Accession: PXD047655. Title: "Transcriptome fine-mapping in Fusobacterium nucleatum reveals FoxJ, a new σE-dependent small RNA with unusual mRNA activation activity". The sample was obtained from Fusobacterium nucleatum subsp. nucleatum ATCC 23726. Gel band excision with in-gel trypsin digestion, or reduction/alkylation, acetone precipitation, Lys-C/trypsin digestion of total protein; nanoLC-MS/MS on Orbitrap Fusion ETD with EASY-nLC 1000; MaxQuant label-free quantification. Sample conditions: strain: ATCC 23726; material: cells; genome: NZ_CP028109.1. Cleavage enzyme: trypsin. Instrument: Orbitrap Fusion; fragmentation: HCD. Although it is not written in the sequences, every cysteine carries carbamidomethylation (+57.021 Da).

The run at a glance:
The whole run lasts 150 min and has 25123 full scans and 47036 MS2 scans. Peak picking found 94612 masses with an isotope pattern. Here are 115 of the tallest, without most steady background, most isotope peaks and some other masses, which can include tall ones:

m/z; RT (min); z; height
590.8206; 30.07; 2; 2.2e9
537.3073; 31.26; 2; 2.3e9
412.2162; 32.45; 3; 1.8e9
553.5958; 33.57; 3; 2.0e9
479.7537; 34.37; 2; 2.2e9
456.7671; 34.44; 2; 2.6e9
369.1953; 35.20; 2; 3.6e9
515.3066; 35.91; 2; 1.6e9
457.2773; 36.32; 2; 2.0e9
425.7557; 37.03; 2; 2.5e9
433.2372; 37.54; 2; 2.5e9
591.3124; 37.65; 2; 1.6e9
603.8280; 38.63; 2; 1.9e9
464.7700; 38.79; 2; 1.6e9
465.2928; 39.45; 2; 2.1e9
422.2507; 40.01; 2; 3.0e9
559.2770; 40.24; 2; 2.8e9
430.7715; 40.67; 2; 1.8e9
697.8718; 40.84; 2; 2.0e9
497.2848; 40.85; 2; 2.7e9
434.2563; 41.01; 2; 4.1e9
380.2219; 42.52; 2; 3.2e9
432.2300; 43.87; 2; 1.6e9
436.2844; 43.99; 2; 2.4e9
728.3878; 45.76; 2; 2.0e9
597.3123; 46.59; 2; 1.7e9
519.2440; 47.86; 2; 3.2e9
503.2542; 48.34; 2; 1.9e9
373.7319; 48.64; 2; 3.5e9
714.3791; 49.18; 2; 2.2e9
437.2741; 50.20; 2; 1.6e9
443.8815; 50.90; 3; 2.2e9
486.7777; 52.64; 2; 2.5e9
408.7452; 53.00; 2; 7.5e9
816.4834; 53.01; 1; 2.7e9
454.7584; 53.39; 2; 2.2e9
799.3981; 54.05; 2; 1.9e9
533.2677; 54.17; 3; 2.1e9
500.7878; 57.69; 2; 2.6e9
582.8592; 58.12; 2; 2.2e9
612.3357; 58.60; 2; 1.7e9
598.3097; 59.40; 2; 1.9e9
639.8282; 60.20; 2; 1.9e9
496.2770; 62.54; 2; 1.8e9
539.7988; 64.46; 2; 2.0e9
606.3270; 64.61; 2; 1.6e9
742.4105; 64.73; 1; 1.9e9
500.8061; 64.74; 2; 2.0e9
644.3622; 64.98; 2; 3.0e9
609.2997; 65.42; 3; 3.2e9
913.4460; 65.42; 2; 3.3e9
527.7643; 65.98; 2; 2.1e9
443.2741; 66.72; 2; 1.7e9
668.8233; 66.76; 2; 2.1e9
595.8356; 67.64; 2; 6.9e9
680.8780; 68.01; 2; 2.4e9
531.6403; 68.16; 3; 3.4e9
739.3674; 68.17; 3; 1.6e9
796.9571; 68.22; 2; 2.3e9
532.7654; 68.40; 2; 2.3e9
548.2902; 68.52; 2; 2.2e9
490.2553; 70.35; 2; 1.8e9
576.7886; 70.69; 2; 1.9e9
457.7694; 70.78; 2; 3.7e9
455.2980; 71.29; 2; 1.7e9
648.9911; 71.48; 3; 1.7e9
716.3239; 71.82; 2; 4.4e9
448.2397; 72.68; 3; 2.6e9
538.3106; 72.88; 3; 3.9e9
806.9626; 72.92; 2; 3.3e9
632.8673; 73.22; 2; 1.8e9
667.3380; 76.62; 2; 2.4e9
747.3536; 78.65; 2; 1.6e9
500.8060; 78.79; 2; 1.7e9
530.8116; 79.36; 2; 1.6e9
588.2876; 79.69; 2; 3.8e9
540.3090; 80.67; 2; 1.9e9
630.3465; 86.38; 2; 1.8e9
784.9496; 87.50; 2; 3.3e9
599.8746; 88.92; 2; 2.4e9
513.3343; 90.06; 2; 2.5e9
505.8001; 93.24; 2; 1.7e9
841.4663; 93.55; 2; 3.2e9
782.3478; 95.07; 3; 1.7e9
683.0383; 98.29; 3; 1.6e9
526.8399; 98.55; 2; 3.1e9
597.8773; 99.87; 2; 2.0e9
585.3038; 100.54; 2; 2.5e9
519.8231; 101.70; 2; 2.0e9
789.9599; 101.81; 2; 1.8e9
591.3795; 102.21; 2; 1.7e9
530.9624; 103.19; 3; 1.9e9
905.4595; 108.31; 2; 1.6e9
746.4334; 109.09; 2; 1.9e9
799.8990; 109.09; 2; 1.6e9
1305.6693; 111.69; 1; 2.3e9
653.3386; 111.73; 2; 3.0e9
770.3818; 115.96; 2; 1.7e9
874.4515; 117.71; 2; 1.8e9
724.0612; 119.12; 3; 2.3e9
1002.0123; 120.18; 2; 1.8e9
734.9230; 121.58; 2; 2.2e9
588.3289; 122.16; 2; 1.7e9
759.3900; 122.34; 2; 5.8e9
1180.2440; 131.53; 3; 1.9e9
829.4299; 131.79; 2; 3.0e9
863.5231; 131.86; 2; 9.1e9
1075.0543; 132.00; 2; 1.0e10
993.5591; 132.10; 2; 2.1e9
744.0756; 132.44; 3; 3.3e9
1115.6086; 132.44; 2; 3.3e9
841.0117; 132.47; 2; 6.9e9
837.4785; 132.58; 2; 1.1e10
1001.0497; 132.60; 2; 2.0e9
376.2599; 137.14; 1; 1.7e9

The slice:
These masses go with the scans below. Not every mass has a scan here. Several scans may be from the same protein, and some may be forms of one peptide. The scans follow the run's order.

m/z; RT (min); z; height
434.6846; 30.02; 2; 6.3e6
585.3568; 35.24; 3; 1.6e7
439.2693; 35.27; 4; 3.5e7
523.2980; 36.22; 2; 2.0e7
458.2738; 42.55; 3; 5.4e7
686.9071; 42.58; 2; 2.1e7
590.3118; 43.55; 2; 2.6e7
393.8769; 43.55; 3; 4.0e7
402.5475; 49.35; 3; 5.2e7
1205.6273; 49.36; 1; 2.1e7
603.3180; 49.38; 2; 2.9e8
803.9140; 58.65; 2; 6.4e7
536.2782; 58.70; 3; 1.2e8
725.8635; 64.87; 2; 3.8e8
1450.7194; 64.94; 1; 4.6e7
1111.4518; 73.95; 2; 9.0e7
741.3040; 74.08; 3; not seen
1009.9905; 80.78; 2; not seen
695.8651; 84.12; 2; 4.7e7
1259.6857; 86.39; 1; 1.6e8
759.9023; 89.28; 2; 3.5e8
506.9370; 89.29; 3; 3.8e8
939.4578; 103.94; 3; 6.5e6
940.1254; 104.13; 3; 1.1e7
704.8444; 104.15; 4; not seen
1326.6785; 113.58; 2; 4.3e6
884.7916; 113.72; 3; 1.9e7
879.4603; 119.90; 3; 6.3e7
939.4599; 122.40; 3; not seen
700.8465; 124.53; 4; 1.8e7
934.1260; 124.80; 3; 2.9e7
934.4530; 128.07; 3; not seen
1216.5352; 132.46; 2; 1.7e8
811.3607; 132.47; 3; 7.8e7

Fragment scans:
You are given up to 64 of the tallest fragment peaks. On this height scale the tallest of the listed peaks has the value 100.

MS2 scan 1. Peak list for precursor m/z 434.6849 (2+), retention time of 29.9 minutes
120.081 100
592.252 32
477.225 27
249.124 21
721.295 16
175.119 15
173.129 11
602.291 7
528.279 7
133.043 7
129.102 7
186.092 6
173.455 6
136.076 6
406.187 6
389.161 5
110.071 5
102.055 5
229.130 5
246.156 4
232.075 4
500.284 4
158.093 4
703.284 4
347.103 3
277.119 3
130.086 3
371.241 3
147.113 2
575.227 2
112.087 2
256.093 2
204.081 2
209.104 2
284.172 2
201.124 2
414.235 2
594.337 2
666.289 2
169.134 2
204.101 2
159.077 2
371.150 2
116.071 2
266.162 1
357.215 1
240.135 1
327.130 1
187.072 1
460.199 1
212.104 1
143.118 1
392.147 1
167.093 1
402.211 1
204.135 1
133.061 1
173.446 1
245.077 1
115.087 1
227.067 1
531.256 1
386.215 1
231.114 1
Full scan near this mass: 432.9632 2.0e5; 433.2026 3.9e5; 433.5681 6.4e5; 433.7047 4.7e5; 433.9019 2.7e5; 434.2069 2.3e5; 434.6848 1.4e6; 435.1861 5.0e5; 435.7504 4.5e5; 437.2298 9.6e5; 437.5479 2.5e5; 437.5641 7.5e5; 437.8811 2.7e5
Ranking:
- FEDACAR (firm, 99%)
From: R-phenyllactate dehydratase, medium subunit (fldB, D5RC20)
Marked peaks:
ion	m/z
y1	175.119
y2	246.156
y3	406.187
y4	477.225
y5	592.252
y6	721.295
b2	277.119
b3	392.147
y1-NH3	158.093
y2-NH3	229.130
y3-NH3	389.161
y4-NH3	460.199
y5-NH3	575.227
y6-H2O	703.284
a2	249.124
int DA-CO	159.077
int DA	187.072
int AC-CO	204.081
int ED-H2O	227.067
int AC	232.075
int ED	245.077
int DAC	347.103
immonium E	102.055
immonium R-NH3	112.087
immonium F	120.081
immonium C(cam)	133.043

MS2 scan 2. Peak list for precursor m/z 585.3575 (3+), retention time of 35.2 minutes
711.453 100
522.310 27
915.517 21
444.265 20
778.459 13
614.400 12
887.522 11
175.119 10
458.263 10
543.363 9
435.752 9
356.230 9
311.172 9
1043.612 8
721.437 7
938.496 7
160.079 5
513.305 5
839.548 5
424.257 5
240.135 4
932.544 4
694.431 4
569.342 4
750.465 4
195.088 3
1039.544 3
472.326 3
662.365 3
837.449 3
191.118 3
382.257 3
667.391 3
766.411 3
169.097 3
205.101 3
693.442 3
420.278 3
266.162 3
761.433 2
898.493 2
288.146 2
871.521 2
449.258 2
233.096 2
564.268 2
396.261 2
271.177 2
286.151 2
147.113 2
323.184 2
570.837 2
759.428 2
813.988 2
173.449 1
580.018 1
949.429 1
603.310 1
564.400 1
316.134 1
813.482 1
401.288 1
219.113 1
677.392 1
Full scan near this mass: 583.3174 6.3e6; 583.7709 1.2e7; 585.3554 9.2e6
Ranking:
- KPRPIEGHKPAAAILR (firm, 99%)
From: R-phenyllactate dehydratase, medium subunit (fldB, D5RC20)
Marked peaks:
ion	m/z
y1	175.119
y3	401.288
y4	472.326
y5	543.363
y6	614.400
y7	711.453
y7 2+	356.230
y8	839.548
y8 2+	420.278
y15 2+	813.482
b3	382.257
b6	721.437
b7	778.459
b8	915.517
b8 2+	458.263
b9	1043.612
b9 2+	522.310
b10 2+	570.837
b13 2+	677.392
y2-NH3	271.177
y7-NH3	694.431
b7-NH3	761.433
b8-NH3	898.493
b8-H2O 2+	449.258
b9-H2O 2+	513.305
a6	693.442
a7	750.465
a8	887.522
int PA	169.097
int GH	195.088
int PAA	240.135
int HK	266.162
int PAAA	311.172
int GHK	323.184
int PAAAI	424.257
int PIEGHK	662.365
y15 2+ isotope	813.988
Probably mixed in: MTTANEFTKK (2+, m/z 585.80): y1 147.113, b2 233.096, y6 766.411, y7 837.449, y8 938.496, y9 1039.544

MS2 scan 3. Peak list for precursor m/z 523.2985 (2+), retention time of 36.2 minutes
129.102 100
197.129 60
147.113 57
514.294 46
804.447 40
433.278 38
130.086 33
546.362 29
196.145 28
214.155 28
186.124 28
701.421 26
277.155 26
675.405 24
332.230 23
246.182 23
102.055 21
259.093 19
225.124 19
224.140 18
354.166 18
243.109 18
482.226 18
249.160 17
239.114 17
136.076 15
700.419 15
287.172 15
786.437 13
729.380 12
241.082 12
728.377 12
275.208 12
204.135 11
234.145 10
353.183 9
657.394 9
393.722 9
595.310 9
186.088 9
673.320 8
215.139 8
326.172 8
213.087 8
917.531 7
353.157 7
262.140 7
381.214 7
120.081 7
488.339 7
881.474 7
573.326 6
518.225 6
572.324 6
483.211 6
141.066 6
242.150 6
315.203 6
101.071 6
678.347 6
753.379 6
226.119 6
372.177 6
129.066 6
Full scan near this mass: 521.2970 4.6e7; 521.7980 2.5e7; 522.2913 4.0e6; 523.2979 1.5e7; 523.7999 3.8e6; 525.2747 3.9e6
Ranking:
- QLEELTGKK (firm, 99%)
From: R-phenyllactate dehydratase, medium subunit (fldB, D5RC20)
Marked peaks:
ion	m/z
y1	147.113
y2	275.208
y3	332.230
y4	433.278
y5	546.362
y6	675.405
y7	804.447
y8	917.531
b2	242.150
y1-H2O	129.102
y1-NH3	130.086
y3-NH3	315.203
y6-H2O	657.394
y7-H2O	786.437
y7-H2O 2+	393.722
b2-H2O	224.140
b2-NH3	225.124
b3-H2O	353.183
b3-NH3	354.166
b4-H2O	482.226
b4-NH3	483.211
b5-H2O	595.310
b7-H2O	753.379
b8-H2O	881.474
a1	101.071
a2	214.155
parent-H2O 2+	514.294
int GK	186.124
int LT-H2O	197.129
int LT	215.139
int EE-H2O	241.082
int EE	259.093
int TGK	287.172
int LEE	372.177
immonium E	102.055

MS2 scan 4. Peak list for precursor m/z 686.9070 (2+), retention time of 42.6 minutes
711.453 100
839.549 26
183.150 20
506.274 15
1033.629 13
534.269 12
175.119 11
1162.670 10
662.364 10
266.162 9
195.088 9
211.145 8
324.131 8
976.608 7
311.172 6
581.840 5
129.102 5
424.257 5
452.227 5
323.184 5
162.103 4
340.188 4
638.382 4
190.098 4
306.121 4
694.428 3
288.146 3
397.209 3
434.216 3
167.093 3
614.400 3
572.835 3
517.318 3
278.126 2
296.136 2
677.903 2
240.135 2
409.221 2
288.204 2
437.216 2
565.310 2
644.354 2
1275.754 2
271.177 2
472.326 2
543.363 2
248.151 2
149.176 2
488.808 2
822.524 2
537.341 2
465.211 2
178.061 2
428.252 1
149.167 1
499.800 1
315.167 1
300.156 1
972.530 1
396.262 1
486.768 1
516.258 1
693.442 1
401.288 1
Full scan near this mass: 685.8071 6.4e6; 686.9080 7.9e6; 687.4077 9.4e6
Relative to scan 2, the neutral mass is about 381.25 Da lighter. Recurring here: that scan's y1, y3, y4, y5, y6, y7 and y8. Moved by the same mass, divided by the ion's charge: that scan's b6 to 340.188 (b3 here), b7 to 397.209 (b4 here), b8 to 534.269 (b5 here), b9 to 662.364 (b6 here), b13 2+ to 486.768 (b10 2+ here).
Ranking:
- PIEGHKPAAAILR (firm, 99%)
From: R-phenyllactate dehydratase, medium subunit (fldB, D5RC20)
Marked peaks:
ion	m/z
y1	175.119
y2	288.204
y3	401.288
y4	472.326
y5	543.363
y6	614.400
y7	711.453
y8	839.549
y9	976.608
y9 2+	488.808
y10	1033.629
y10 2+	517.318
y11	1162.670
y11 2+	581.840
y12	1275.754
y12 2+	638.382
b2	211.145
b3	340.188
b4	397.209
b5	534.269
b6	662.364
b10	972.530
b10 2+	486.768
y2-NH3	271.177
y7-NH3	694.428
y8-NH3	822.524
y11-H2O 2+	572.835
b5-H2O	516.258
b6-H2O	644.354
a2	183.150
a5	506.274
parent-H2O 2+	677.903
int GH-CO	167.093
int GH	195.088
int PAA	240.135
int HK	266.162
int IEG	300.156
int EGH-H2O	306.121
int PAAA	311.172
int GHK	323.184
int EGH	324.131
int PAAAI	424.257
int IEGH	437.216
int EGHK	452.227
int PAAAIL	537.341

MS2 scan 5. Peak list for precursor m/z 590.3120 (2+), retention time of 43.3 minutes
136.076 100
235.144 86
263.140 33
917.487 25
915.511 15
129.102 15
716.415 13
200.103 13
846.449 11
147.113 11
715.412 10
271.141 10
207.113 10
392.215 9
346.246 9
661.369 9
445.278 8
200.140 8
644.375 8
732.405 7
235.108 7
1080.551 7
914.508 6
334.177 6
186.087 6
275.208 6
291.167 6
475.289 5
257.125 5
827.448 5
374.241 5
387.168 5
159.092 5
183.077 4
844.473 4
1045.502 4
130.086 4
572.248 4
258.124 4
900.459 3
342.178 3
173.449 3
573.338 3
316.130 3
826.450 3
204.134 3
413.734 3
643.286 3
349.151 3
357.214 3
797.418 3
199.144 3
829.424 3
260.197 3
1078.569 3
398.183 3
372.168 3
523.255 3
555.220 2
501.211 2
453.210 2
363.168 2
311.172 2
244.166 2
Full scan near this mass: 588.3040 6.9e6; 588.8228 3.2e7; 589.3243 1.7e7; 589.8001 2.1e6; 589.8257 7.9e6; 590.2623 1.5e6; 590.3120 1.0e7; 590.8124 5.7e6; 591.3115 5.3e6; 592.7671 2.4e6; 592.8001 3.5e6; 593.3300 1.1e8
Ranking:
- VYANAWEAKK (firm, 99%)
From: R-phenyllactate dehydratase, medium subunit (fldB, D5RC20)
Marked peaks:
ion	m/z
y1	147.113
y2	275.208
y3	346.246
y4	475.289
y5	661.369
y6	732.405
y7	846.449
y8	917.487
y9	1080.551
b2	263.140
b3	334.177
y1-H2O	129.102
y1-NH3	130.086
y7-NH3	829.424
y8-NH3	900.459
a2	235.144
int AN	186.087
int AK	200.140
int YA-CO	207.113
int YA	235.108
int ANA	257.125
int AW	258.124
int WE	316.130
int YAN	349.151
int NAW	372.168
int AWE	387.168
int NAWE	501.211
immonium Y	136.076
immonium W	159.092
Probably mixed in: VYAQAAQANLK (2+, m/z 588.82): y2 260.197, y3 374.241, y4 445.278, y5 573.338, y6 644.375, y7 715.412, y9 914.508

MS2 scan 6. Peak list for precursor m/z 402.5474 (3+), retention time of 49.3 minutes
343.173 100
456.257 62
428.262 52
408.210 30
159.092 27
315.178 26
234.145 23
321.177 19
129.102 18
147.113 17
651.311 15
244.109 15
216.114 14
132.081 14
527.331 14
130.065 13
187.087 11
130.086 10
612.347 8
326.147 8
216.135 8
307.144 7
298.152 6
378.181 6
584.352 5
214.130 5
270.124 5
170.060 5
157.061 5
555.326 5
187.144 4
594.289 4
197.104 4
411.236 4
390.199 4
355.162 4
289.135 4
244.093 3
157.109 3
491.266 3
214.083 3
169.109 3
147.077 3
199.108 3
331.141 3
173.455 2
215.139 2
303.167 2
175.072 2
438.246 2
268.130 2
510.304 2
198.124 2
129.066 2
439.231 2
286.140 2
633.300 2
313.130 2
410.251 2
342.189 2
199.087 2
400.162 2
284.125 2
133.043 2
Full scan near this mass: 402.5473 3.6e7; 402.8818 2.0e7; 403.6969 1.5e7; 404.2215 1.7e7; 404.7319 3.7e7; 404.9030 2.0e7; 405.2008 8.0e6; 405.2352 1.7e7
Ranking:
- RGELVGWSSSK (firm, 99%)
From: R-phenyllactate dehydratase, medium subunit (fldB, D5RC20)
Marked peaks:
ion	m/z
y1	147.113
y2	234.145
y3	321.177
y4	408.210
y5	594.289
y6	651.311
b2	214.130
b3	343.173
b4	456.257
b5	555.326
b6	612.347
y1-H2O	129.102
y1-NH3	130.086
y2-H2O	216.135
y3-H2O	303.167
y4-H2O	390.199
y5-NH3 2+	289.135
y6-H2O	633.300
b2-NH3	197.104
b3-NH3	326.147
b4-H2O	438.246
b4-NH3	439.231
a3	315.178
a4	428.262
a5	527.331
a6	584.352
int SS-CO	147.077
int SS-H2O	157.061
int SS	175.072
int GW-CO	216.114
int GW	244.109
int GWS-H2O	313.130
int GWS	331.141
immonium W	159.092

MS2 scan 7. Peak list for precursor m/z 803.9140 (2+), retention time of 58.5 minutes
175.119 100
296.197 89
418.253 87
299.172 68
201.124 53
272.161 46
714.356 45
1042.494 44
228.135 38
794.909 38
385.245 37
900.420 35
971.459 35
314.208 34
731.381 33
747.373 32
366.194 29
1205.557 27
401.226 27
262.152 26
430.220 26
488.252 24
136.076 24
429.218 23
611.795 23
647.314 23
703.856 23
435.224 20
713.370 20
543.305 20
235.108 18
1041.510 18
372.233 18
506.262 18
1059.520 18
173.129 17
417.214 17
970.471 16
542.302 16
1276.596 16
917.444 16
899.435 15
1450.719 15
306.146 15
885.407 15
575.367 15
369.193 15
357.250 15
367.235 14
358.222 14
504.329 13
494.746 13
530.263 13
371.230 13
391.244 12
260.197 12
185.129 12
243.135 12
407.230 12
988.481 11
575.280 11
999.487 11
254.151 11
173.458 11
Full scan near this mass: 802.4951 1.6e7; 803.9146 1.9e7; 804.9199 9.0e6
Ranking:
- ISLAYAAGEPTDSRR (firm, 98%)
From: R-phenyllactate dehydratase, medium subunit (fldB, D5RC20)
Marked peaks:
ion	m/z
y1	175.119
y3	418.253
y6	731.381
y8	917.444
y9	988.481
y9 2+	494.746
y10	1059.520
y10 2+	530.263
y11 2+	611.795
y12 2+	647.314
y13 2+	703.856
y14 2+	747.373
b2	201.124
b3	314.208
b4	385.245
y3-NH3	401.226
y6-H2O	713.370
y6-NH3	714.356
y8-H2O	899.435
y8-NH3	900.420
y9-H2O	970.471
y9-NH3	971.459
y10-H2O	1041.510
y10-NH3	1042.494
y11-NH3	1205.557
b3-H2O	296.197
b4-H2O	367.235
a2	173.129
a4	357.250
parent-H2O 2+	794.909
int LA	185.129
int AY	235.108
int SLA-H2O	254.151
int SLA	272.161
int AYA	306.146
int SLAY	435.224
immonium Y	136.076

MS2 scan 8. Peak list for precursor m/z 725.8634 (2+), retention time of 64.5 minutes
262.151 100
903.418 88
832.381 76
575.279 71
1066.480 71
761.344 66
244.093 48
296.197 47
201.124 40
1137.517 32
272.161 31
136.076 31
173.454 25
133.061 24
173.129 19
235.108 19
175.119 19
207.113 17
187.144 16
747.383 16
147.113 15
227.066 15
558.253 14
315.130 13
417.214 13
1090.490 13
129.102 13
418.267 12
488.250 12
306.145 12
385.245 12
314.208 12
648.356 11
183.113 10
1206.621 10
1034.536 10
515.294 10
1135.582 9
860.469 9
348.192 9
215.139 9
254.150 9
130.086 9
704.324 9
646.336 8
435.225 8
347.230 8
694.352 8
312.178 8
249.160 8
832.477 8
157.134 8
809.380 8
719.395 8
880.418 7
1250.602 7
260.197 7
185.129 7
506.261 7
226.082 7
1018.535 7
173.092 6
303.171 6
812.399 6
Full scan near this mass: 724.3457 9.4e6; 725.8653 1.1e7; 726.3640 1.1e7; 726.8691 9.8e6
Compared with scan 7, this peptide measures about 156.10 Da lighter. Recurring here: scan 7's b2, b3, b4 and y1. Moved by the same mass: scan 7's y3 to 262.151 (y2 here), y6 to 575.279 (y5 here), y8 to 761.344 (y7 here), y9 to 832.381 (y8 here), y10 to 903.418 (y9 here).
Ranking:
- ISLAYAAGEPTDSR (firm, 99%)
From: R-phenyllactate dehydratase, medium subunit (fldB, D5RC20)
Marked peaks:
ion	m/z
y1	175.119
y2	262.151
y5	575.279
y6	704.324
y7	761.344
y8	832.381
y9	903.418
y10	1066.480
y11	1137.517
y12	1250.602
b2	201.124
b3	314.208
b4	385.245
y5-NH3	558.253
b2-H2O	183.113
b3-H2O	296.197
a2	173.129
int LA-CO	157.134
int LA	185.129
int AY-CO	207.113
int AY	235.108
int SLA-H2O	254.150
int SLA	272.161
int AYA	306.145
int LAY	348.192
int SLAY	435.225
immonium Y	136.076
Probably mixed in: ISDDGTLTMGSPVR (2+, m/z 724.86): y5 515.294, y6 646.336, y7 747.383, y8 860.469, y10 1018.535

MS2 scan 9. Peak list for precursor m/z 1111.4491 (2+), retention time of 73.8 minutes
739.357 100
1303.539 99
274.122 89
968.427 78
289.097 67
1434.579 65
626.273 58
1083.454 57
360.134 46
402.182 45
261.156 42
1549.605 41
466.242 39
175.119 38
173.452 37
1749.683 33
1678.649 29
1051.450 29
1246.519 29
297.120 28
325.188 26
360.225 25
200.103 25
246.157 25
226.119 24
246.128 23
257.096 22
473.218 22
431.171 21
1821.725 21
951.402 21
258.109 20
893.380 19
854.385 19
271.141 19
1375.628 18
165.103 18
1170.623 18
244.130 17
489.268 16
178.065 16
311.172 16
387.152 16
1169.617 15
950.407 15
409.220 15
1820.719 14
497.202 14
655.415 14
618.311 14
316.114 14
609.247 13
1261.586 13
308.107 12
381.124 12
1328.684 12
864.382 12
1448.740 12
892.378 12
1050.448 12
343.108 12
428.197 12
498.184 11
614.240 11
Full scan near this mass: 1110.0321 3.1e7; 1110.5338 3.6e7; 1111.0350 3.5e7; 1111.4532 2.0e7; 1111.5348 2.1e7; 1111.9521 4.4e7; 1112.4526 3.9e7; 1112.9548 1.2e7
Ranking:
- LCQAAEDMGYDNDICGYAR (firm, 99%)
From: R-phenyllactate dehydratase, medium subunit (fldB, D5RC20)
Marked peaks:
ion	m/z
y1	175.119
y2	246.157
y3	409.220
y4	466.242
y5	626.273
y6	739.357
y7	854.385
y8	968.427
y9	1083.454
y10	1246.519
y11	1303.539
y12	1434.579
y13	1549.605
y14	1678.649
y15	1749.683
y16	1820.719
b2	274.122
b3	402.182
b4	473.218
y5-NH3	609.247
y8-NH3	951.402
a2	246.128
int QA	200.103
int QAA	271.141
int CQ	289.097
int AED	316.114
int CQA	360.134
int CGY	381.124
int AAED	387.152
int CQAA	431.171
y16 isotope	1821.725
Probably mixed in: FCGGGYLHGTPINVQEEVNK (2+, m/z 1110.03): y2 261.156, b2 308.107, y3 360.225, y4 489.268, y5 618.311, b8 892.378, b10 1050.448, y10 1169.617

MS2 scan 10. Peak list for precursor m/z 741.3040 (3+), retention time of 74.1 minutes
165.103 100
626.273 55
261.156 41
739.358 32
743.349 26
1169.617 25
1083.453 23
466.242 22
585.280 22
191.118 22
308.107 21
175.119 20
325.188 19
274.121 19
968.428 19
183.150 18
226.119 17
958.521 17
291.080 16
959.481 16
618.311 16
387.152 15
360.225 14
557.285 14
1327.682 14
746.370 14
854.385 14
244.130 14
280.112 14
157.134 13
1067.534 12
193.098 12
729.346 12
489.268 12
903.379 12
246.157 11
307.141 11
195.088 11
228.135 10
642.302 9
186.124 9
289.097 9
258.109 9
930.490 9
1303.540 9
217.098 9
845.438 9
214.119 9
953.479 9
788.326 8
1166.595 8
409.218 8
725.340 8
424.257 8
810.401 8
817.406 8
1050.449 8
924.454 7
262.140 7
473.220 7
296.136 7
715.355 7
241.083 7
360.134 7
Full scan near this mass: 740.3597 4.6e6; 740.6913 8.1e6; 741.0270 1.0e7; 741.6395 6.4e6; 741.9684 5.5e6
The same neutral mass as scan 9, in a different charge state and at about the same time. Shared peaks include that scan's y3, y4, y5, y6, y7, y8, y9 and y11.
Ranking:
- LCQAAEDMGYDNDICGYAR (firm, 99%)
From: R-phenyllactate dehydratase, medium subunit (fldB, D5RC20)
Marked peaks:
ion	m/z
y1	175.119
y2	246.157
y3	409.218
y4	466.242
y5	626.273
y6	739.358
y7	854.385
y8	968.428
y9	1083.453
y11	1303.540
b2	274.121
b4	473.220
b7	788.326
int CQA	360.134
int AAED	387.152
Probably mixed in: FCGGGYLHGTPINVQEEVNK (3+, m/z 740.36): y2 261.156, b2 308.107, y3 360.225, y4 489.268, y5 618.311, y6 746.370, y7 845.438, y8 959.481, b10 1050.449, y10 1169.617, y12 1327.682

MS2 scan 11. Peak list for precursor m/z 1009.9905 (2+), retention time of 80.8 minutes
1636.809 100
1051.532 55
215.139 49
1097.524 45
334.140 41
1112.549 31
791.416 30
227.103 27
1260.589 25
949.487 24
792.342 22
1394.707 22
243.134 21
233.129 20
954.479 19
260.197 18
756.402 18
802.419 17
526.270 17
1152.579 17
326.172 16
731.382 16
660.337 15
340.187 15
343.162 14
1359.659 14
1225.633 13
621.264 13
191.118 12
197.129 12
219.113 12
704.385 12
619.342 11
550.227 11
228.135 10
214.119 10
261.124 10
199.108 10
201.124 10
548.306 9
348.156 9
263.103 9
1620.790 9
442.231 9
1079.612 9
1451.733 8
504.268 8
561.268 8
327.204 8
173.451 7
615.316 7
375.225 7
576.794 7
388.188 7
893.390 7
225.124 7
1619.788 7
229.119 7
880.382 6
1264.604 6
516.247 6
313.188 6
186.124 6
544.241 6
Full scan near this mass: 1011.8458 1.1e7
Ranking:
- AFDLNVVYPEN(deam)HAASTAAK (good, 95%)
From: R-phenyllactate dehydratase, medium subunit (fldB, D5RC20)
Marked peaks:
ion	m/z
y6	548.306
y7	619.342
y8	756.402
y11	1097.524
y12	1260.589
y13	1359.659
b2	219.113
b3	334.140
b5	561.268
b6	660.337
y2-NH3	201.124
b5-NH3	544.241
a2	191.118
int NVV	313.188
int LNV	327.204
int DLN	343.162
int DLNV	442.231
int PEN(deam)HA	550.227
int PEN(deam)HAA	621.264

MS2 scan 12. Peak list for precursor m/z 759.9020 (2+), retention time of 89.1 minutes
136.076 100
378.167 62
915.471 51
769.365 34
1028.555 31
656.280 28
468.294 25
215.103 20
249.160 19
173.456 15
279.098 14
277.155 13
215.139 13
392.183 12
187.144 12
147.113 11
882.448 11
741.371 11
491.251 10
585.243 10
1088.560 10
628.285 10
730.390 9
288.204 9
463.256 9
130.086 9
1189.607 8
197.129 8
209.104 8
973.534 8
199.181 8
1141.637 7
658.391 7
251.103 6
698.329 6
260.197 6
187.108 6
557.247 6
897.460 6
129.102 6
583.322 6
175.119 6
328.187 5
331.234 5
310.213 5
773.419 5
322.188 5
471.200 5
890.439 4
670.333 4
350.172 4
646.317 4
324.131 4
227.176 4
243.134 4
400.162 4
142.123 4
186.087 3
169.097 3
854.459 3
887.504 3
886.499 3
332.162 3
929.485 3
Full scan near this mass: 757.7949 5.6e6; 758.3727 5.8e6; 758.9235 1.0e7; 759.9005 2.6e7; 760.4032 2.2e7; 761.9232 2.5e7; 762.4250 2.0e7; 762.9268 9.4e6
Ranking:
- VDYLIGQFDHAIK (firm, 99%)
From: R-phenyllactate dehydratase, medium subunit (fldB, D5RC20)
Marked peaks:
ion	m/z
y1	147.113
y2	260.197
y3	331.234
y4	468.294
y5	583.322
y6	730.390
y8	915.471
y9	1028.555
y10	1141.637
b2	215.103
b3	378.167
b4	491.251
y1-H2O	129.102
y1-NH3	130.086
y8-H2O	897.460
a2	187.108
a3	350.172
a4	463.256
int GQ	186.087
int LI-CO	199.181
int HA	209.104
int LI	227.176
int YL-CO	249.160
int DY-CO	251.103
int YL	277.155
int DY	279.098
int HAI	322.188
int DHA	324.131
int DYL	392.183
int FDH	400.162
int FDHA	471.200
immonium Y	136.076

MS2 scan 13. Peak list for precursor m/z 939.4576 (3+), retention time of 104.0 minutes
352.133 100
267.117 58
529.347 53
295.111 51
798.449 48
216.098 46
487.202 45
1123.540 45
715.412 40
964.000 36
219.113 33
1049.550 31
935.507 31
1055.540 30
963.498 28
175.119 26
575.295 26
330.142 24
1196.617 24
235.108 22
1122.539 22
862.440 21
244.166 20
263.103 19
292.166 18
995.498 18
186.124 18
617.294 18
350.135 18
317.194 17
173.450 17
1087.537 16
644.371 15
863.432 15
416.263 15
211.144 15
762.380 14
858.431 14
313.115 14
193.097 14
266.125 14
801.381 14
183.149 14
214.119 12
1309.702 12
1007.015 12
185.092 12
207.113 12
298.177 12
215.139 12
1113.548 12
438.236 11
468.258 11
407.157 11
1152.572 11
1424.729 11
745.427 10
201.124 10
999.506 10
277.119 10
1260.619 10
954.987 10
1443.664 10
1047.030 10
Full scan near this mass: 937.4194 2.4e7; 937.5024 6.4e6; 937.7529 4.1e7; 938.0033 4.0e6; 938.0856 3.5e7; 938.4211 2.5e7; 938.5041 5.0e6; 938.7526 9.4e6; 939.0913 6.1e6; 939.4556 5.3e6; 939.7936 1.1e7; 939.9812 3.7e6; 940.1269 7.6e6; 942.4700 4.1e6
Ranking:
- YMGYKPSPLSGFDLFNHM(ox)ADIVAAR (firm, 99%)
From: R-phenyllactate dehydratase, medium subunit (fldB, D5RC20)
Marked peaks:
ion	m/z
y1	175.119
y3	317.194
y4	416.263
y5	529.347
y6	644.371
y7	715.412
y8	862.440
y9	999.506
y10	1113.548
y11	1260.619
y18 2+	995.498
y20 2+	1087.537
b2	295.111
b3	352.133
b13	1443.664
y8-CH4SO	798.449
y9-CH4SO	935.507
y10-CH4SO	1049.550
y11-CH4SO	1196.617
y12-CH4SO	1309.702
y13-CH4SO	1424.729
y18-CH4SO 2+	963.498
y20-CH4SO 2+	1055.540
a2	267.117
int SPL	298.177
int SGFD	407.157
int PLSGFD	617.294
y18-CH4SO 2+ isotope	964.000

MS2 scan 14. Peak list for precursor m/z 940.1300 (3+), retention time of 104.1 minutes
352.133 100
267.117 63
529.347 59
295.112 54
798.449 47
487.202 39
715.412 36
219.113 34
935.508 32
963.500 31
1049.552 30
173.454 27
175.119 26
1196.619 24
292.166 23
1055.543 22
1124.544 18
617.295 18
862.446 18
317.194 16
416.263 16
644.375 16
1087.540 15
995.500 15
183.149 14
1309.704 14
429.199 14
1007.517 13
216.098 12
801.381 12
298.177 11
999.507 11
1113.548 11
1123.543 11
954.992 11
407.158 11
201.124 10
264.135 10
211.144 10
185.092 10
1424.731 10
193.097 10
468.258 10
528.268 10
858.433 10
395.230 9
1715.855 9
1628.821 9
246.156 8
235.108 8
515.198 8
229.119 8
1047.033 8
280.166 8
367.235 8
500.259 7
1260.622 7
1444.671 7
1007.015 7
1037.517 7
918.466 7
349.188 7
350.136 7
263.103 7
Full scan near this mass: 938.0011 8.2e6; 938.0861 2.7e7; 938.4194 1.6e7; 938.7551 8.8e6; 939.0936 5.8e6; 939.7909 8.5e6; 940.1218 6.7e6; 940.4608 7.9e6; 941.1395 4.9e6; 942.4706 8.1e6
Ranking:
- YMGYKPSPLSGFDLFNHM(ox)ADIVAAR with an M+2 precursor (firm, 99%)
From: R-phenyllactate dehydratase, medium subunit (fldB, D5RC20)
Marked peaks:
ion	m/z
y1	175.119
y2	246.156
y3	317.194
y4	416.263
y5	529.347
y6	644.375
y7	715.412
y8	862.446
y9	999.507
y9 2+	500.259
y10	1113.548
y11	1260.622
y18 2+	995.500
y20 2+	1087.540
b2	295.112
b3	352.133
b4	515.198
b9	1037.517
b10	1124.544
y8-CH4SO	798.449
y9-CH4SO	935.508
y9-CH4SO 2+	468.258
y10-CH4SO	1049.552
y11-CH4SO	1196.619
y12-CH4SO	1309.704
y13-CH4SO	1424.731
y15-CH4SO	1628.821
y16-CH4SO	1715.855
y18-CH4SO 2+	963.500
y20-CH4SO 2+	1055.543
a2	267.117
a4	487.202
int PL-CO	183.149
int PS	185.092
int LS	201.124
int PL	211.144
int DL	229.119
int FD-CO	235.108
int FD	263.103
int SPL-H2O	280.166
int YK	292.166
int SPL	298.177
int GYK	349.188
int PSPL	395.230
int SGFD	407.158
int PLSGFD	617.295

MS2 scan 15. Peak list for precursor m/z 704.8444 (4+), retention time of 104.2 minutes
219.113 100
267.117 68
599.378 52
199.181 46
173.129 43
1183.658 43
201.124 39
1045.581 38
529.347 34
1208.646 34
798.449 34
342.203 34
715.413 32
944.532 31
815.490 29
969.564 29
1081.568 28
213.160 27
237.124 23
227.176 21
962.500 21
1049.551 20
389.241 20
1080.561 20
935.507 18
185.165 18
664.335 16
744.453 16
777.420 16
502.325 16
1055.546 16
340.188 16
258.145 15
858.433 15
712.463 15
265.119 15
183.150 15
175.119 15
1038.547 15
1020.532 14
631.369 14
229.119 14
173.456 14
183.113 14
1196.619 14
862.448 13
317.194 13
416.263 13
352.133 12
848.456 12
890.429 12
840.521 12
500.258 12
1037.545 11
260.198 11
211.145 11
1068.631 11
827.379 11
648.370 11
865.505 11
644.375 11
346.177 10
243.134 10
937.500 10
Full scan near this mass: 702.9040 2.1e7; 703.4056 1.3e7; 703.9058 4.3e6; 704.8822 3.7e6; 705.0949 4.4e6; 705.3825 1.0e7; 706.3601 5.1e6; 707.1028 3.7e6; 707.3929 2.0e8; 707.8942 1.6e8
The same neutral mass as scan 13, in a different charge state and at about the same time. Recurring here: scan 13's b3, y1, y3, y4, y5, y6, y7 and y8.
Ranking:
- YMGYKPSPLSGFDLFNHM(ox)ADIVAAR (good, 90%)
From: R-phenyllactate dehydratase, medium subunit (fldB, D5RC20)
Marked peaks:
ion	m/z
y1	175.119
y3	317.194
y4	416.263
y5	529.347
y6	644.375
y7	715.413
y8	862.448
y9 2+	500.258
y16 2+	890.429
b3	352.133
b7	827.379
y8-CH4SO	798.449
y9-CH4SO	935.507
y10-CH4SO	1049.551
y11-CH4SO	1196.619
y16-CH4SO 2+	858.433
a2	267.117
Probably mixed in: ILDVEQLPLEIK (2+, m/z 705.42): b2 227.176, y2 260.198, b3 342.203, y3 389.241, y4 502.325, y5 599.378, y6 712.463, y7 840.521, y8 969.564, y9 1068.631, y10 1183.658

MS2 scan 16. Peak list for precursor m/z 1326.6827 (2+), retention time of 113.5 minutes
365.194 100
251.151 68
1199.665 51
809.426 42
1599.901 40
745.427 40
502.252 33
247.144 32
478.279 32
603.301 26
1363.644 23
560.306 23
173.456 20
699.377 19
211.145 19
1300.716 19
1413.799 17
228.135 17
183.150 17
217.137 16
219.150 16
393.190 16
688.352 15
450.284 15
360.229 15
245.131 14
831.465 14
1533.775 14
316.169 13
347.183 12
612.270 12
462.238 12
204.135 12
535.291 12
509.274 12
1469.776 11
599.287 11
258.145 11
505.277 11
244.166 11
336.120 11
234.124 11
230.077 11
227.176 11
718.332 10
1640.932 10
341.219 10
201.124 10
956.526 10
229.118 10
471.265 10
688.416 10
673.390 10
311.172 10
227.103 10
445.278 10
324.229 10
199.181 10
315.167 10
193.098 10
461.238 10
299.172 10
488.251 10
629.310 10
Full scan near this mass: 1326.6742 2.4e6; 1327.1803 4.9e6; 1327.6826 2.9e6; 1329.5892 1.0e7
Ranking:
- IHNIPLIM(ox)IDIPFSNTVDTPEEK (good, 90%)
From: R-phenyllactate dehydratase, medium subunit (fldB, D5RC20)
Marked peaks:
ion	m/z
y4	502.252
y5	603.301
y6	718.332
y12	1363.644
b2	251.151
b3	365.194
b4	478.279
b6	688.416
y2-H2O	258.145
b3-H2O	347.183
a4	450.284
int NTV	315.167
int IPL	324.229
int PLIM(ox)	471.265
int PLIM(ox)ID	699.377

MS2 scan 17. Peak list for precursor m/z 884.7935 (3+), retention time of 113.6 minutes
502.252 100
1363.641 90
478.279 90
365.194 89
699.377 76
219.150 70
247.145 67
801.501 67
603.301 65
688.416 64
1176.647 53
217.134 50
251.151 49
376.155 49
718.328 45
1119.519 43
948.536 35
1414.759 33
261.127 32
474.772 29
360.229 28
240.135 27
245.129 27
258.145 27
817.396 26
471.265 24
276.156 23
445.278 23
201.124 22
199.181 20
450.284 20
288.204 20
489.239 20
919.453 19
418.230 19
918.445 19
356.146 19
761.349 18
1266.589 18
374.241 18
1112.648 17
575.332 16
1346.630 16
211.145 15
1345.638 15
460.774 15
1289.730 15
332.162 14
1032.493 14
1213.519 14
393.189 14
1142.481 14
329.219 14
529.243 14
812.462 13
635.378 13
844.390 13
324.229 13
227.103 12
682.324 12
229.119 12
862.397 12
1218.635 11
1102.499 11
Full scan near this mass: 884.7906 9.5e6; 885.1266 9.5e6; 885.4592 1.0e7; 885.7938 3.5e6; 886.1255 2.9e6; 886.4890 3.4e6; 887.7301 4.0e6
The same neutral mass as scan 16, in a different charge state and at about the same time. Recurring here: scan 16's b2, b3, b4, b6, y4, y5, y6 and y12.
Ranking:
- IHNIPLIM(ox)IDIPFSNTVDTPEEK (firm, 99%)
From: R-phenyllactate dehydratase, medium subunit (fldB, D5RC20)
Marked peaks:
ion	m/z
y2	276.156
y4	502.252
y5	603.301
y6	718.328
y7	817.396
y8	918.445
y9	1032.493
y10	1119.519
y11	1266.589
y12	1363.641
y12 2+	682.324
b2	251.151
b3	365.194
b4	478.279
b5	575.332
b6	688.416
b7	801.501
b8	948.536
b8 2+	474.772
b10	1176.647
b11	1289.730
y2-H2O	258.145
y10-NH3	1102.499
y12-H2O	1345.638
b10-CH4SO	1112.648
a4	450.284
int TV	201.124
int IP	211.145
int PF-CO	217.134
int PE	227.103
int ID	229.119
int PF	245.129
int IM(ox)	261.127
int IPL	324.229
int PFS	332.162
int PEE	356.146
int M(ox)ID	376.155
int PLIM(ox)	471.265
int IM(ox)ID	489.239
int PLIM(ox)ID	699.377
y8 isotope	919.453
y12-H2O isotope	1346.630

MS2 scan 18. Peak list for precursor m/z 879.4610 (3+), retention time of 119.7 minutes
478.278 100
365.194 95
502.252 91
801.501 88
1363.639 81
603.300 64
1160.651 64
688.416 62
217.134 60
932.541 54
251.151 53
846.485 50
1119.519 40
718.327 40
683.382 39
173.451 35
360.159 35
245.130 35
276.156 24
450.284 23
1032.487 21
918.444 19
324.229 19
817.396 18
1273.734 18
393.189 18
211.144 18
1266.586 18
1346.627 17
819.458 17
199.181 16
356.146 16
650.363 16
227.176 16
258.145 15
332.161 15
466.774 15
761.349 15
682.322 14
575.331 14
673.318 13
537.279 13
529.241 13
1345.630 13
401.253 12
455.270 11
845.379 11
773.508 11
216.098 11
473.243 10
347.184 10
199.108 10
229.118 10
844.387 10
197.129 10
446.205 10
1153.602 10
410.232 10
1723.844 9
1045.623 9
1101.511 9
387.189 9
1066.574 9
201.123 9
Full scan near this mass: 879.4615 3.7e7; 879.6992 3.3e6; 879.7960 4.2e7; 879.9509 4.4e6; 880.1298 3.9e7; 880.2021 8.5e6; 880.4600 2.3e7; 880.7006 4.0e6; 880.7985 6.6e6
Compared with scan 16, the neutral mass is about 15.99 Da lighter. Recurring here: that scan's b2, b3, b4, b6, y4, y5, y6 and y12.
Ranking:
- IHNIPLIMIDIPFSNTVDTPEEK (firm, 99%)
From: R-phenyllactate dehydratase, medium subunit (fldB, D5RC20)
Marked peaks:
ion	m/z
y2	276.156
y4	502.252
y5	603.300
y6	718.327
y7	817.396
y8	918.444
y9	1032.487
y10	1119.519
y11	1266.586
y12	1363.639
y12 2+	682.322
b2	251.151
b3	365.194
b4	478.278
b5	575.331
b6	688.416
b7	801.501
b7 2+	401.253
b8	932.541
b8 2+	466.774
b9	1045.623
b10	1160.651
b11	1273.734
y2-H2O	258.145
y3-H2O	387.189
y10-H2O	1101.511
y12-H2O	1345.630
y12-H2O 2+	673.318
b3-H2O	347.184
a4	450.284
a7	773.508
int TP	199.108
int LI-CO	199.181
int TV	201.123
int IP	211.144
int NT	216.098
int PF-CO	217.134
int LI	227.176
int ID	229.118
int PF	245.130
int IPL	324.229
int PFS	332.161
int PEE	356.146
int MID	360.159
int PFSN	446.205
int PLIM	455.270
int IMID	473.243
int PLIMID	683.382
y12-H2O isotope	1346.627

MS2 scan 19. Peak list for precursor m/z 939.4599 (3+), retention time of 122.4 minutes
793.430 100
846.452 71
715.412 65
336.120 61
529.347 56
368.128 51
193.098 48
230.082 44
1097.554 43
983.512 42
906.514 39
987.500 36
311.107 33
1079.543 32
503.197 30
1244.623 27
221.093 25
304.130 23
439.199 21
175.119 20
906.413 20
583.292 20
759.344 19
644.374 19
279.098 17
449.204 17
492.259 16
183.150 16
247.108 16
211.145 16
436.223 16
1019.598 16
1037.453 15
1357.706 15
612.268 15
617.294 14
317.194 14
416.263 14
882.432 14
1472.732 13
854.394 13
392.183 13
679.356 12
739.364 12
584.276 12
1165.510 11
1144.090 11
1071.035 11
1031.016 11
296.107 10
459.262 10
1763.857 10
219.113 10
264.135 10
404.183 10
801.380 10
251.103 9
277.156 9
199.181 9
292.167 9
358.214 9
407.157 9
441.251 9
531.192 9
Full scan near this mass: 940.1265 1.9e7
Same precursor as scan 13, but 18 min later. A modification may sit on another residue here, which would move the fragments between the two sites. Recurring here: that scan's y1, y3, y4, y5, y6 and y7.
Ranking:
- YM(ox)GYKPSPLSGFDLFNHMADIVAAR (firm, 99%)
From: R-phenyllactate dehydratase, medium subunit (fldB, D5RC20)
Marked peaks:
ion	m/z
y1	175.119
y3	317.194
y4	416.263
y5	529.347
y6	644.374
y7	715.412
y8	846.452
y9	983.512
y9 2+	492.259
y10	1097.554
y11	1244.623
y12	1357.706
y12 2+	679.356
y13	1472.732
y16	1763.857
y16 2+	882.432
y18 2+	987.500
y19 2+	1031.016
y20 2+	1079.543
b2	311.107
b3	368.128
b4	531.192
y20-NH3 2+	1071.035
b2-CH4SO	247.108
b3-CH4SO	304.130
a4	503.197
int PL-CO	183.150
int GY-CO	193.098
int PL	211.145
int GY	221.093
int YK	292.167
int SGFD	407.157
int PLSGFD	617.294

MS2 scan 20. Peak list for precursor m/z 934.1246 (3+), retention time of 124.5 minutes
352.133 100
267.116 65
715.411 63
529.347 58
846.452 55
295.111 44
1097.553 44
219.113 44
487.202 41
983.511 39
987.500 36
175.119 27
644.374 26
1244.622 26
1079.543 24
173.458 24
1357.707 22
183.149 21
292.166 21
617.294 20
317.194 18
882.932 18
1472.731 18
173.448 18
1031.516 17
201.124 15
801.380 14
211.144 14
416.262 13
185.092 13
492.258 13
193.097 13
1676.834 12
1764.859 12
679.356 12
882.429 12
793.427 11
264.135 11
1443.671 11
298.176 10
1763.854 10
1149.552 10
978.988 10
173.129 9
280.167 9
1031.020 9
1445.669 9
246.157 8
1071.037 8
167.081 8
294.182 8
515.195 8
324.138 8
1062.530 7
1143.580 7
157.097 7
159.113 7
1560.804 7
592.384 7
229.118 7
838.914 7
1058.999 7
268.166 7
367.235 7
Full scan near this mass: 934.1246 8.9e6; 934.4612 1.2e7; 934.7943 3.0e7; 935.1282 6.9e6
Against scan 15, this peptide measures about 16.00 Da lighter. Shared peaks include that scan's b3, y1, y3, y4, y5, y6 and y7. Moved by the same mass, divided by the ion's charge: that scan's y8 to 846.452, y9 2+ to 492.258, y16 2+ to 882.429.
Ranking:
- YMGYKPSPLSGFDLFNHMADIVAAR (firm, 99%)
From: R-phenyllactate dehydratase, medium subunit (fldB, D5RC20)
Marked peaks:
ion	m/z
y1	175.119
y2	246.157
y3	317.194
y4	416.262
y5	529.347
y6	644.374
y7	715.411
y8	846.452
y9	983.511
y9 2+	492.258
y10	1097.553
y11	1244.622
y12	1357.707
y12 2+	679.356
y13	1472.731
y15	1676.834
y15 2+	838.914
y16	1763.854
y16 2+	882.429
y18 2+	987.500
y19 2+	1031.020
y20 2+	1079.543
y21 2+	1143.580
b2	295.111
b3	352.133
b4	515.195
b13	1443.671
y18-NH3 2+	978.988
y20-NH3 2+	1071.037
a2	267.116
a3	324.138
a4	487.202
int PS-CO	157.097
int PS-H2O	167.081
int LS-CO	173.129
int PL-CO	183.149
int PS	185.092
int LS	201.124
int PL	211.144
int DL	229.118
int SPL-H2O	280.167
int YK	292.166
int SPL	298.176
int PLSGFD	617.294
y16 2+ isotope	882.932
y19 2+ isotope	1031.516
y16 isotope	1764.859

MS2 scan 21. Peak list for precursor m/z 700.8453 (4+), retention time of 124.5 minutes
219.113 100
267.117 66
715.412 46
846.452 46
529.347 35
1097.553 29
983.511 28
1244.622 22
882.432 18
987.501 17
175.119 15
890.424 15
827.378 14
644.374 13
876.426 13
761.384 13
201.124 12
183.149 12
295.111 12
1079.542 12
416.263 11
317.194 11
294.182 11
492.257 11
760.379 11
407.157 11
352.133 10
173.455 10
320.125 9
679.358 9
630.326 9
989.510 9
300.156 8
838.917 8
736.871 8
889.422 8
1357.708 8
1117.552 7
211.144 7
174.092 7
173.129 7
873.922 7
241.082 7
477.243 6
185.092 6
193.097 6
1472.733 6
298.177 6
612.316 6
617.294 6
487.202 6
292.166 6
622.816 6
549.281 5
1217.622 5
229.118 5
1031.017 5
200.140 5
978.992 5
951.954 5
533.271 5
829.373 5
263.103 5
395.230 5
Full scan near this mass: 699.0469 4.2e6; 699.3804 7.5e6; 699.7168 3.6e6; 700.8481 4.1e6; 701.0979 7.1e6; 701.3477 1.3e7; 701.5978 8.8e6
Same neutral mass as scan 20, in a different charge state and at about the same time. Shared peaks include scan 20's y12, y12 2+, y13, y15 2+, y16 2+, y18 2+, y19 2+ and y20 2+.
Ranking:
- YMGYKPSPLSGFDLFNHMADIVAAR (firm, 99%)
From: R-phenyllactate dehydratase, medium subunit (fldB, D5RC20)
Marked peaks:
ion	m/z
y1	175.119
y3	317.194
y4	416.263
y5	529.347
y6	644.374
y7	715.412
y8	846.452
y9	983.511
y9 2+	492.257
y10	1097.553
y10 2+	549.281
y11	1244.622
y11 2+	622.816
y12	1357.708
y12 2+	679.358
y13	1472.733
y13 2+	736.871
y15 2+	838.917
y16 2+	882.432
y18 2+	987.501
y19 2+	1031.017
y20 2+	1079.542
b2	295.111
b3	352.133
b7	827.378
y16-NH3 2+	873.922
y18-NH3 2+	978.992
a2	267.117
int LS-CO	173.129
int PL-CO	183.149
int PS	185.092
int LS	201.124
int PL	211.144
int DL	229.118
int FD	263.103
int YK	292.166
int SPL	298.177
int ADI	300.156
int GFD	320.125
int PSPL	395.230
int SGFD	407.157
int PLSGFD	617.294

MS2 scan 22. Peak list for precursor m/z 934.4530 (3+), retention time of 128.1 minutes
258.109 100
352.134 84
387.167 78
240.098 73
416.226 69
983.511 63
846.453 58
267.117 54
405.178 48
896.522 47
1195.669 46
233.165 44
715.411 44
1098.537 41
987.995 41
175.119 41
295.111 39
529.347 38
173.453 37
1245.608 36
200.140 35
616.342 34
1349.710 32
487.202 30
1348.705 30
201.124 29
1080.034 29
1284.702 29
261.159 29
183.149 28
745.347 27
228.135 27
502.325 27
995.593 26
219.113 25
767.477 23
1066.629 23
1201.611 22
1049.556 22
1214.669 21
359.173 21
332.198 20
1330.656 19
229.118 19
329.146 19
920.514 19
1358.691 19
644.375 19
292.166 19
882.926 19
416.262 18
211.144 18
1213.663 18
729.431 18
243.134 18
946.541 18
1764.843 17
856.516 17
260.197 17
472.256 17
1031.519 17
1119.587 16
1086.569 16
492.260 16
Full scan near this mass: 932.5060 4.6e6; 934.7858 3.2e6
Relative to scan 21, this peptide measures about 0.99 Da heavier. Shared peaks include scan 21's y1, y4, y5, y6, y7, y8, y9 and y9 2+. Shifted by that mass, divided by the ion's charge: scan 21's y10 to 1098.537, y11 to 1245.608, y12 to 1358.691, y16 2+ to 882.926, y18 2+ to 987.995.
Ranking:
- YMGYKPSPLSGFDLFN(deam)HMADIVAAR (firm, 99%)
From: R-phenyllactate dehydratase, medium subunit (fldB, D5RC20)
Marked peaks:
ion	m/z
y1	175.119
y4	416.262
y5	529.347
y6	644.375
y7	715.411
y8	846.453
y9	983.511
y9 2+	492.260
y10	1098.537
y11	1245.608
y12	1358.691
y16	1764.843
y16 2+	882.926
y18 2+	987.995
y19 2+	1031.519
y20 2+	1080.034
b2	295.111
b3	352.134
a2	267.117

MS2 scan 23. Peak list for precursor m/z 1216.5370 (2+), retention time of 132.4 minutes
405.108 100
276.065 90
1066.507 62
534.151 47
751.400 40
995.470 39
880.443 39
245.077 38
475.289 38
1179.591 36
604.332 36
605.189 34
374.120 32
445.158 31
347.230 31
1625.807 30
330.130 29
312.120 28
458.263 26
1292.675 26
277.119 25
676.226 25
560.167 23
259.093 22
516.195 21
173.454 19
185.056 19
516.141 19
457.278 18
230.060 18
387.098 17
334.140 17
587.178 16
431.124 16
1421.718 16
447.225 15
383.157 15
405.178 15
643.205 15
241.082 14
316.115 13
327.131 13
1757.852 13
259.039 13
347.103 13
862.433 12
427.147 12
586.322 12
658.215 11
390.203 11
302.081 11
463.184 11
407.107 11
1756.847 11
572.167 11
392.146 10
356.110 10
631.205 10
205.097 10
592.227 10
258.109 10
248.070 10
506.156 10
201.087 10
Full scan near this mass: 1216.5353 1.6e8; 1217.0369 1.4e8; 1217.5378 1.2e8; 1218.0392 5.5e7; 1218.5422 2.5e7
Ranking:
- CDEEAAMGFELLADEFEQSIK (firm, 99%)
From: R-phenyllactate dehydratase, medium subunit (fldB, D5RC20)
Marked peaks:
ion	m/z
y3	347.230
y4	475.289
y5	604.332
y6	751.400
y7	880.443
y8	995.470
y9	1066.507
y10	1179.591
y11	1292.675
y12	1421.718
y14	1625.807
y15	1756.847
b2	276.065
b3	405.108
b4	534.151
b5	605.189
b6	676.226
y4-H2O	457.278
y4-NH3	458.263
y5-H2O	586.322
y7-H2O	862.433
b3-H2O	387.098
b4-H2O	516.141
b5-H2O	587.178
b6-H2O	658.215
a2	248.070
a4	506.156
int EA	201.087
int GF	205.097
int EE-H2O	241.082
int DE	245.077
int EQ	258.109
int EE	259.093
int FE	277.119
int EEA-H2O	312.120
int ADE	316.115
int EEA	330.130
int GFE	334.140
int DEE-H2O	356.110
int DEE	374.120
int FEL	390.203
int DEF	392.146
int FEQ	405.178
int DEEA	445.158
int GFEL	447.225
int ADEF	463.184
y15 isotope	1757.852

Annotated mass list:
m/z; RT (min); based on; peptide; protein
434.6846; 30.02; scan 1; FEDACAR; fldB
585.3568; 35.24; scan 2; KPRPIEGHKPAAAILR; fldB
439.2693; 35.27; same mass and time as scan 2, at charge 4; KPRPIEGHKPAAAILR; fldB
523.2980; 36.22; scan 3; QLEELTGKK; fldB
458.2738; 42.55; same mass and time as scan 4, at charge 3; PIEGHKPAAAILR; fldB
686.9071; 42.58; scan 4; PIEGHKPAAAILR; fldB
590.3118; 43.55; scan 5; VYANAWEAKK; fldB
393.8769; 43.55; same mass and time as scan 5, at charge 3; VYANAWEAKK; fldB
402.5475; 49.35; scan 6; RGELVGWSSSK; fldB
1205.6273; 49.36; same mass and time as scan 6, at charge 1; RGELVGWSSSK; fldB
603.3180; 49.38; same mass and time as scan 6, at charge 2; RGELVGWSSSK; fldB
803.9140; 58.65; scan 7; ISLAYAAGEPTDSRR; fldB
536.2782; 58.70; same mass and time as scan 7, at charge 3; ISLAYAAGEPTDSRR; fldB
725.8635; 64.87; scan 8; ISLAYAAGEPTDSR; fldB
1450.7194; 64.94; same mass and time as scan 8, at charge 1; ISLAYAAGEPTDSR; fldB
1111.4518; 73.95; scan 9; LCQAAEDMGYDNDICGYAR; fldB
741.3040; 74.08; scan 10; LCQAAEDMGYDNDICGYAR; fldB
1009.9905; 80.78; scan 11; AFDLNVVYPEN(deam)HAASTAAK; fldB
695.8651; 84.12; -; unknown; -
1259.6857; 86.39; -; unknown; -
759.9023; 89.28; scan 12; VDYLIGQFDHAIK; fldB
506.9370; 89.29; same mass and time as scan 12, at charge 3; VDYLIGQFDHAIK; fldB
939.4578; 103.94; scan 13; YMGYKPSPLSGFDLFNHM(ox)ADIVAAR; fldB
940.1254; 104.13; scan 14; YMGYKPSPLSGFDLFNHM(ox)ADIVAAR with an M+2 precursor; fldB
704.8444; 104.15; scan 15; YMGYKPSPLSGFDLFNHM(ox)ADIVAAR; fldB
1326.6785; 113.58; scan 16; IHNIPLIM(ox)IDIPFSNTVDTPEEK; fldB
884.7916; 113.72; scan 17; IHNIPLIM(ox)IDIPFSNTVDTPEEK; fldB
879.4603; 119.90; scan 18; IHNIPLIMIDIPFSNTVDTPEEK; fldB
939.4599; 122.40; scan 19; YM(ox)GYKPSPLSGFDLFNHMADIVAAR; fldB
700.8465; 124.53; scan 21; YMGYKPSPLSGFDLFNHMADIVAAR; fldB
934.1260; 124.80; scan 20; YMGYKPSPLSGFDLFNHMADIVAAR; fldB
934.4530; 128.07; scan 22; YMGYKPSPLSGFDLFN(deam)HMADIVAAR; fldB
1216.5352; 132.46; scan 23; CDEEAAMGFELLADEFEQSIK; fldB
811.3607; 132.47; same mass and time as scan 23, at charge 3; CDEEAAMGFELLADEFEQSIK; fldB

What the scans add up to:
- Scans 1, 2, 3, 4, 5, 6, 7, 8, 9, 10, 11, 12, 13, 14, 15, 16, 17, 18, 19, 20, 21, 22 and 23: 14 peptides of R-phenyllactate dehydratase, medium subunit (fldB, D5RC20). These scans cover residues 12-27, 33-53, 61-79, 85-118, 145-189, 195-201 and 215-260 of its 442 residues.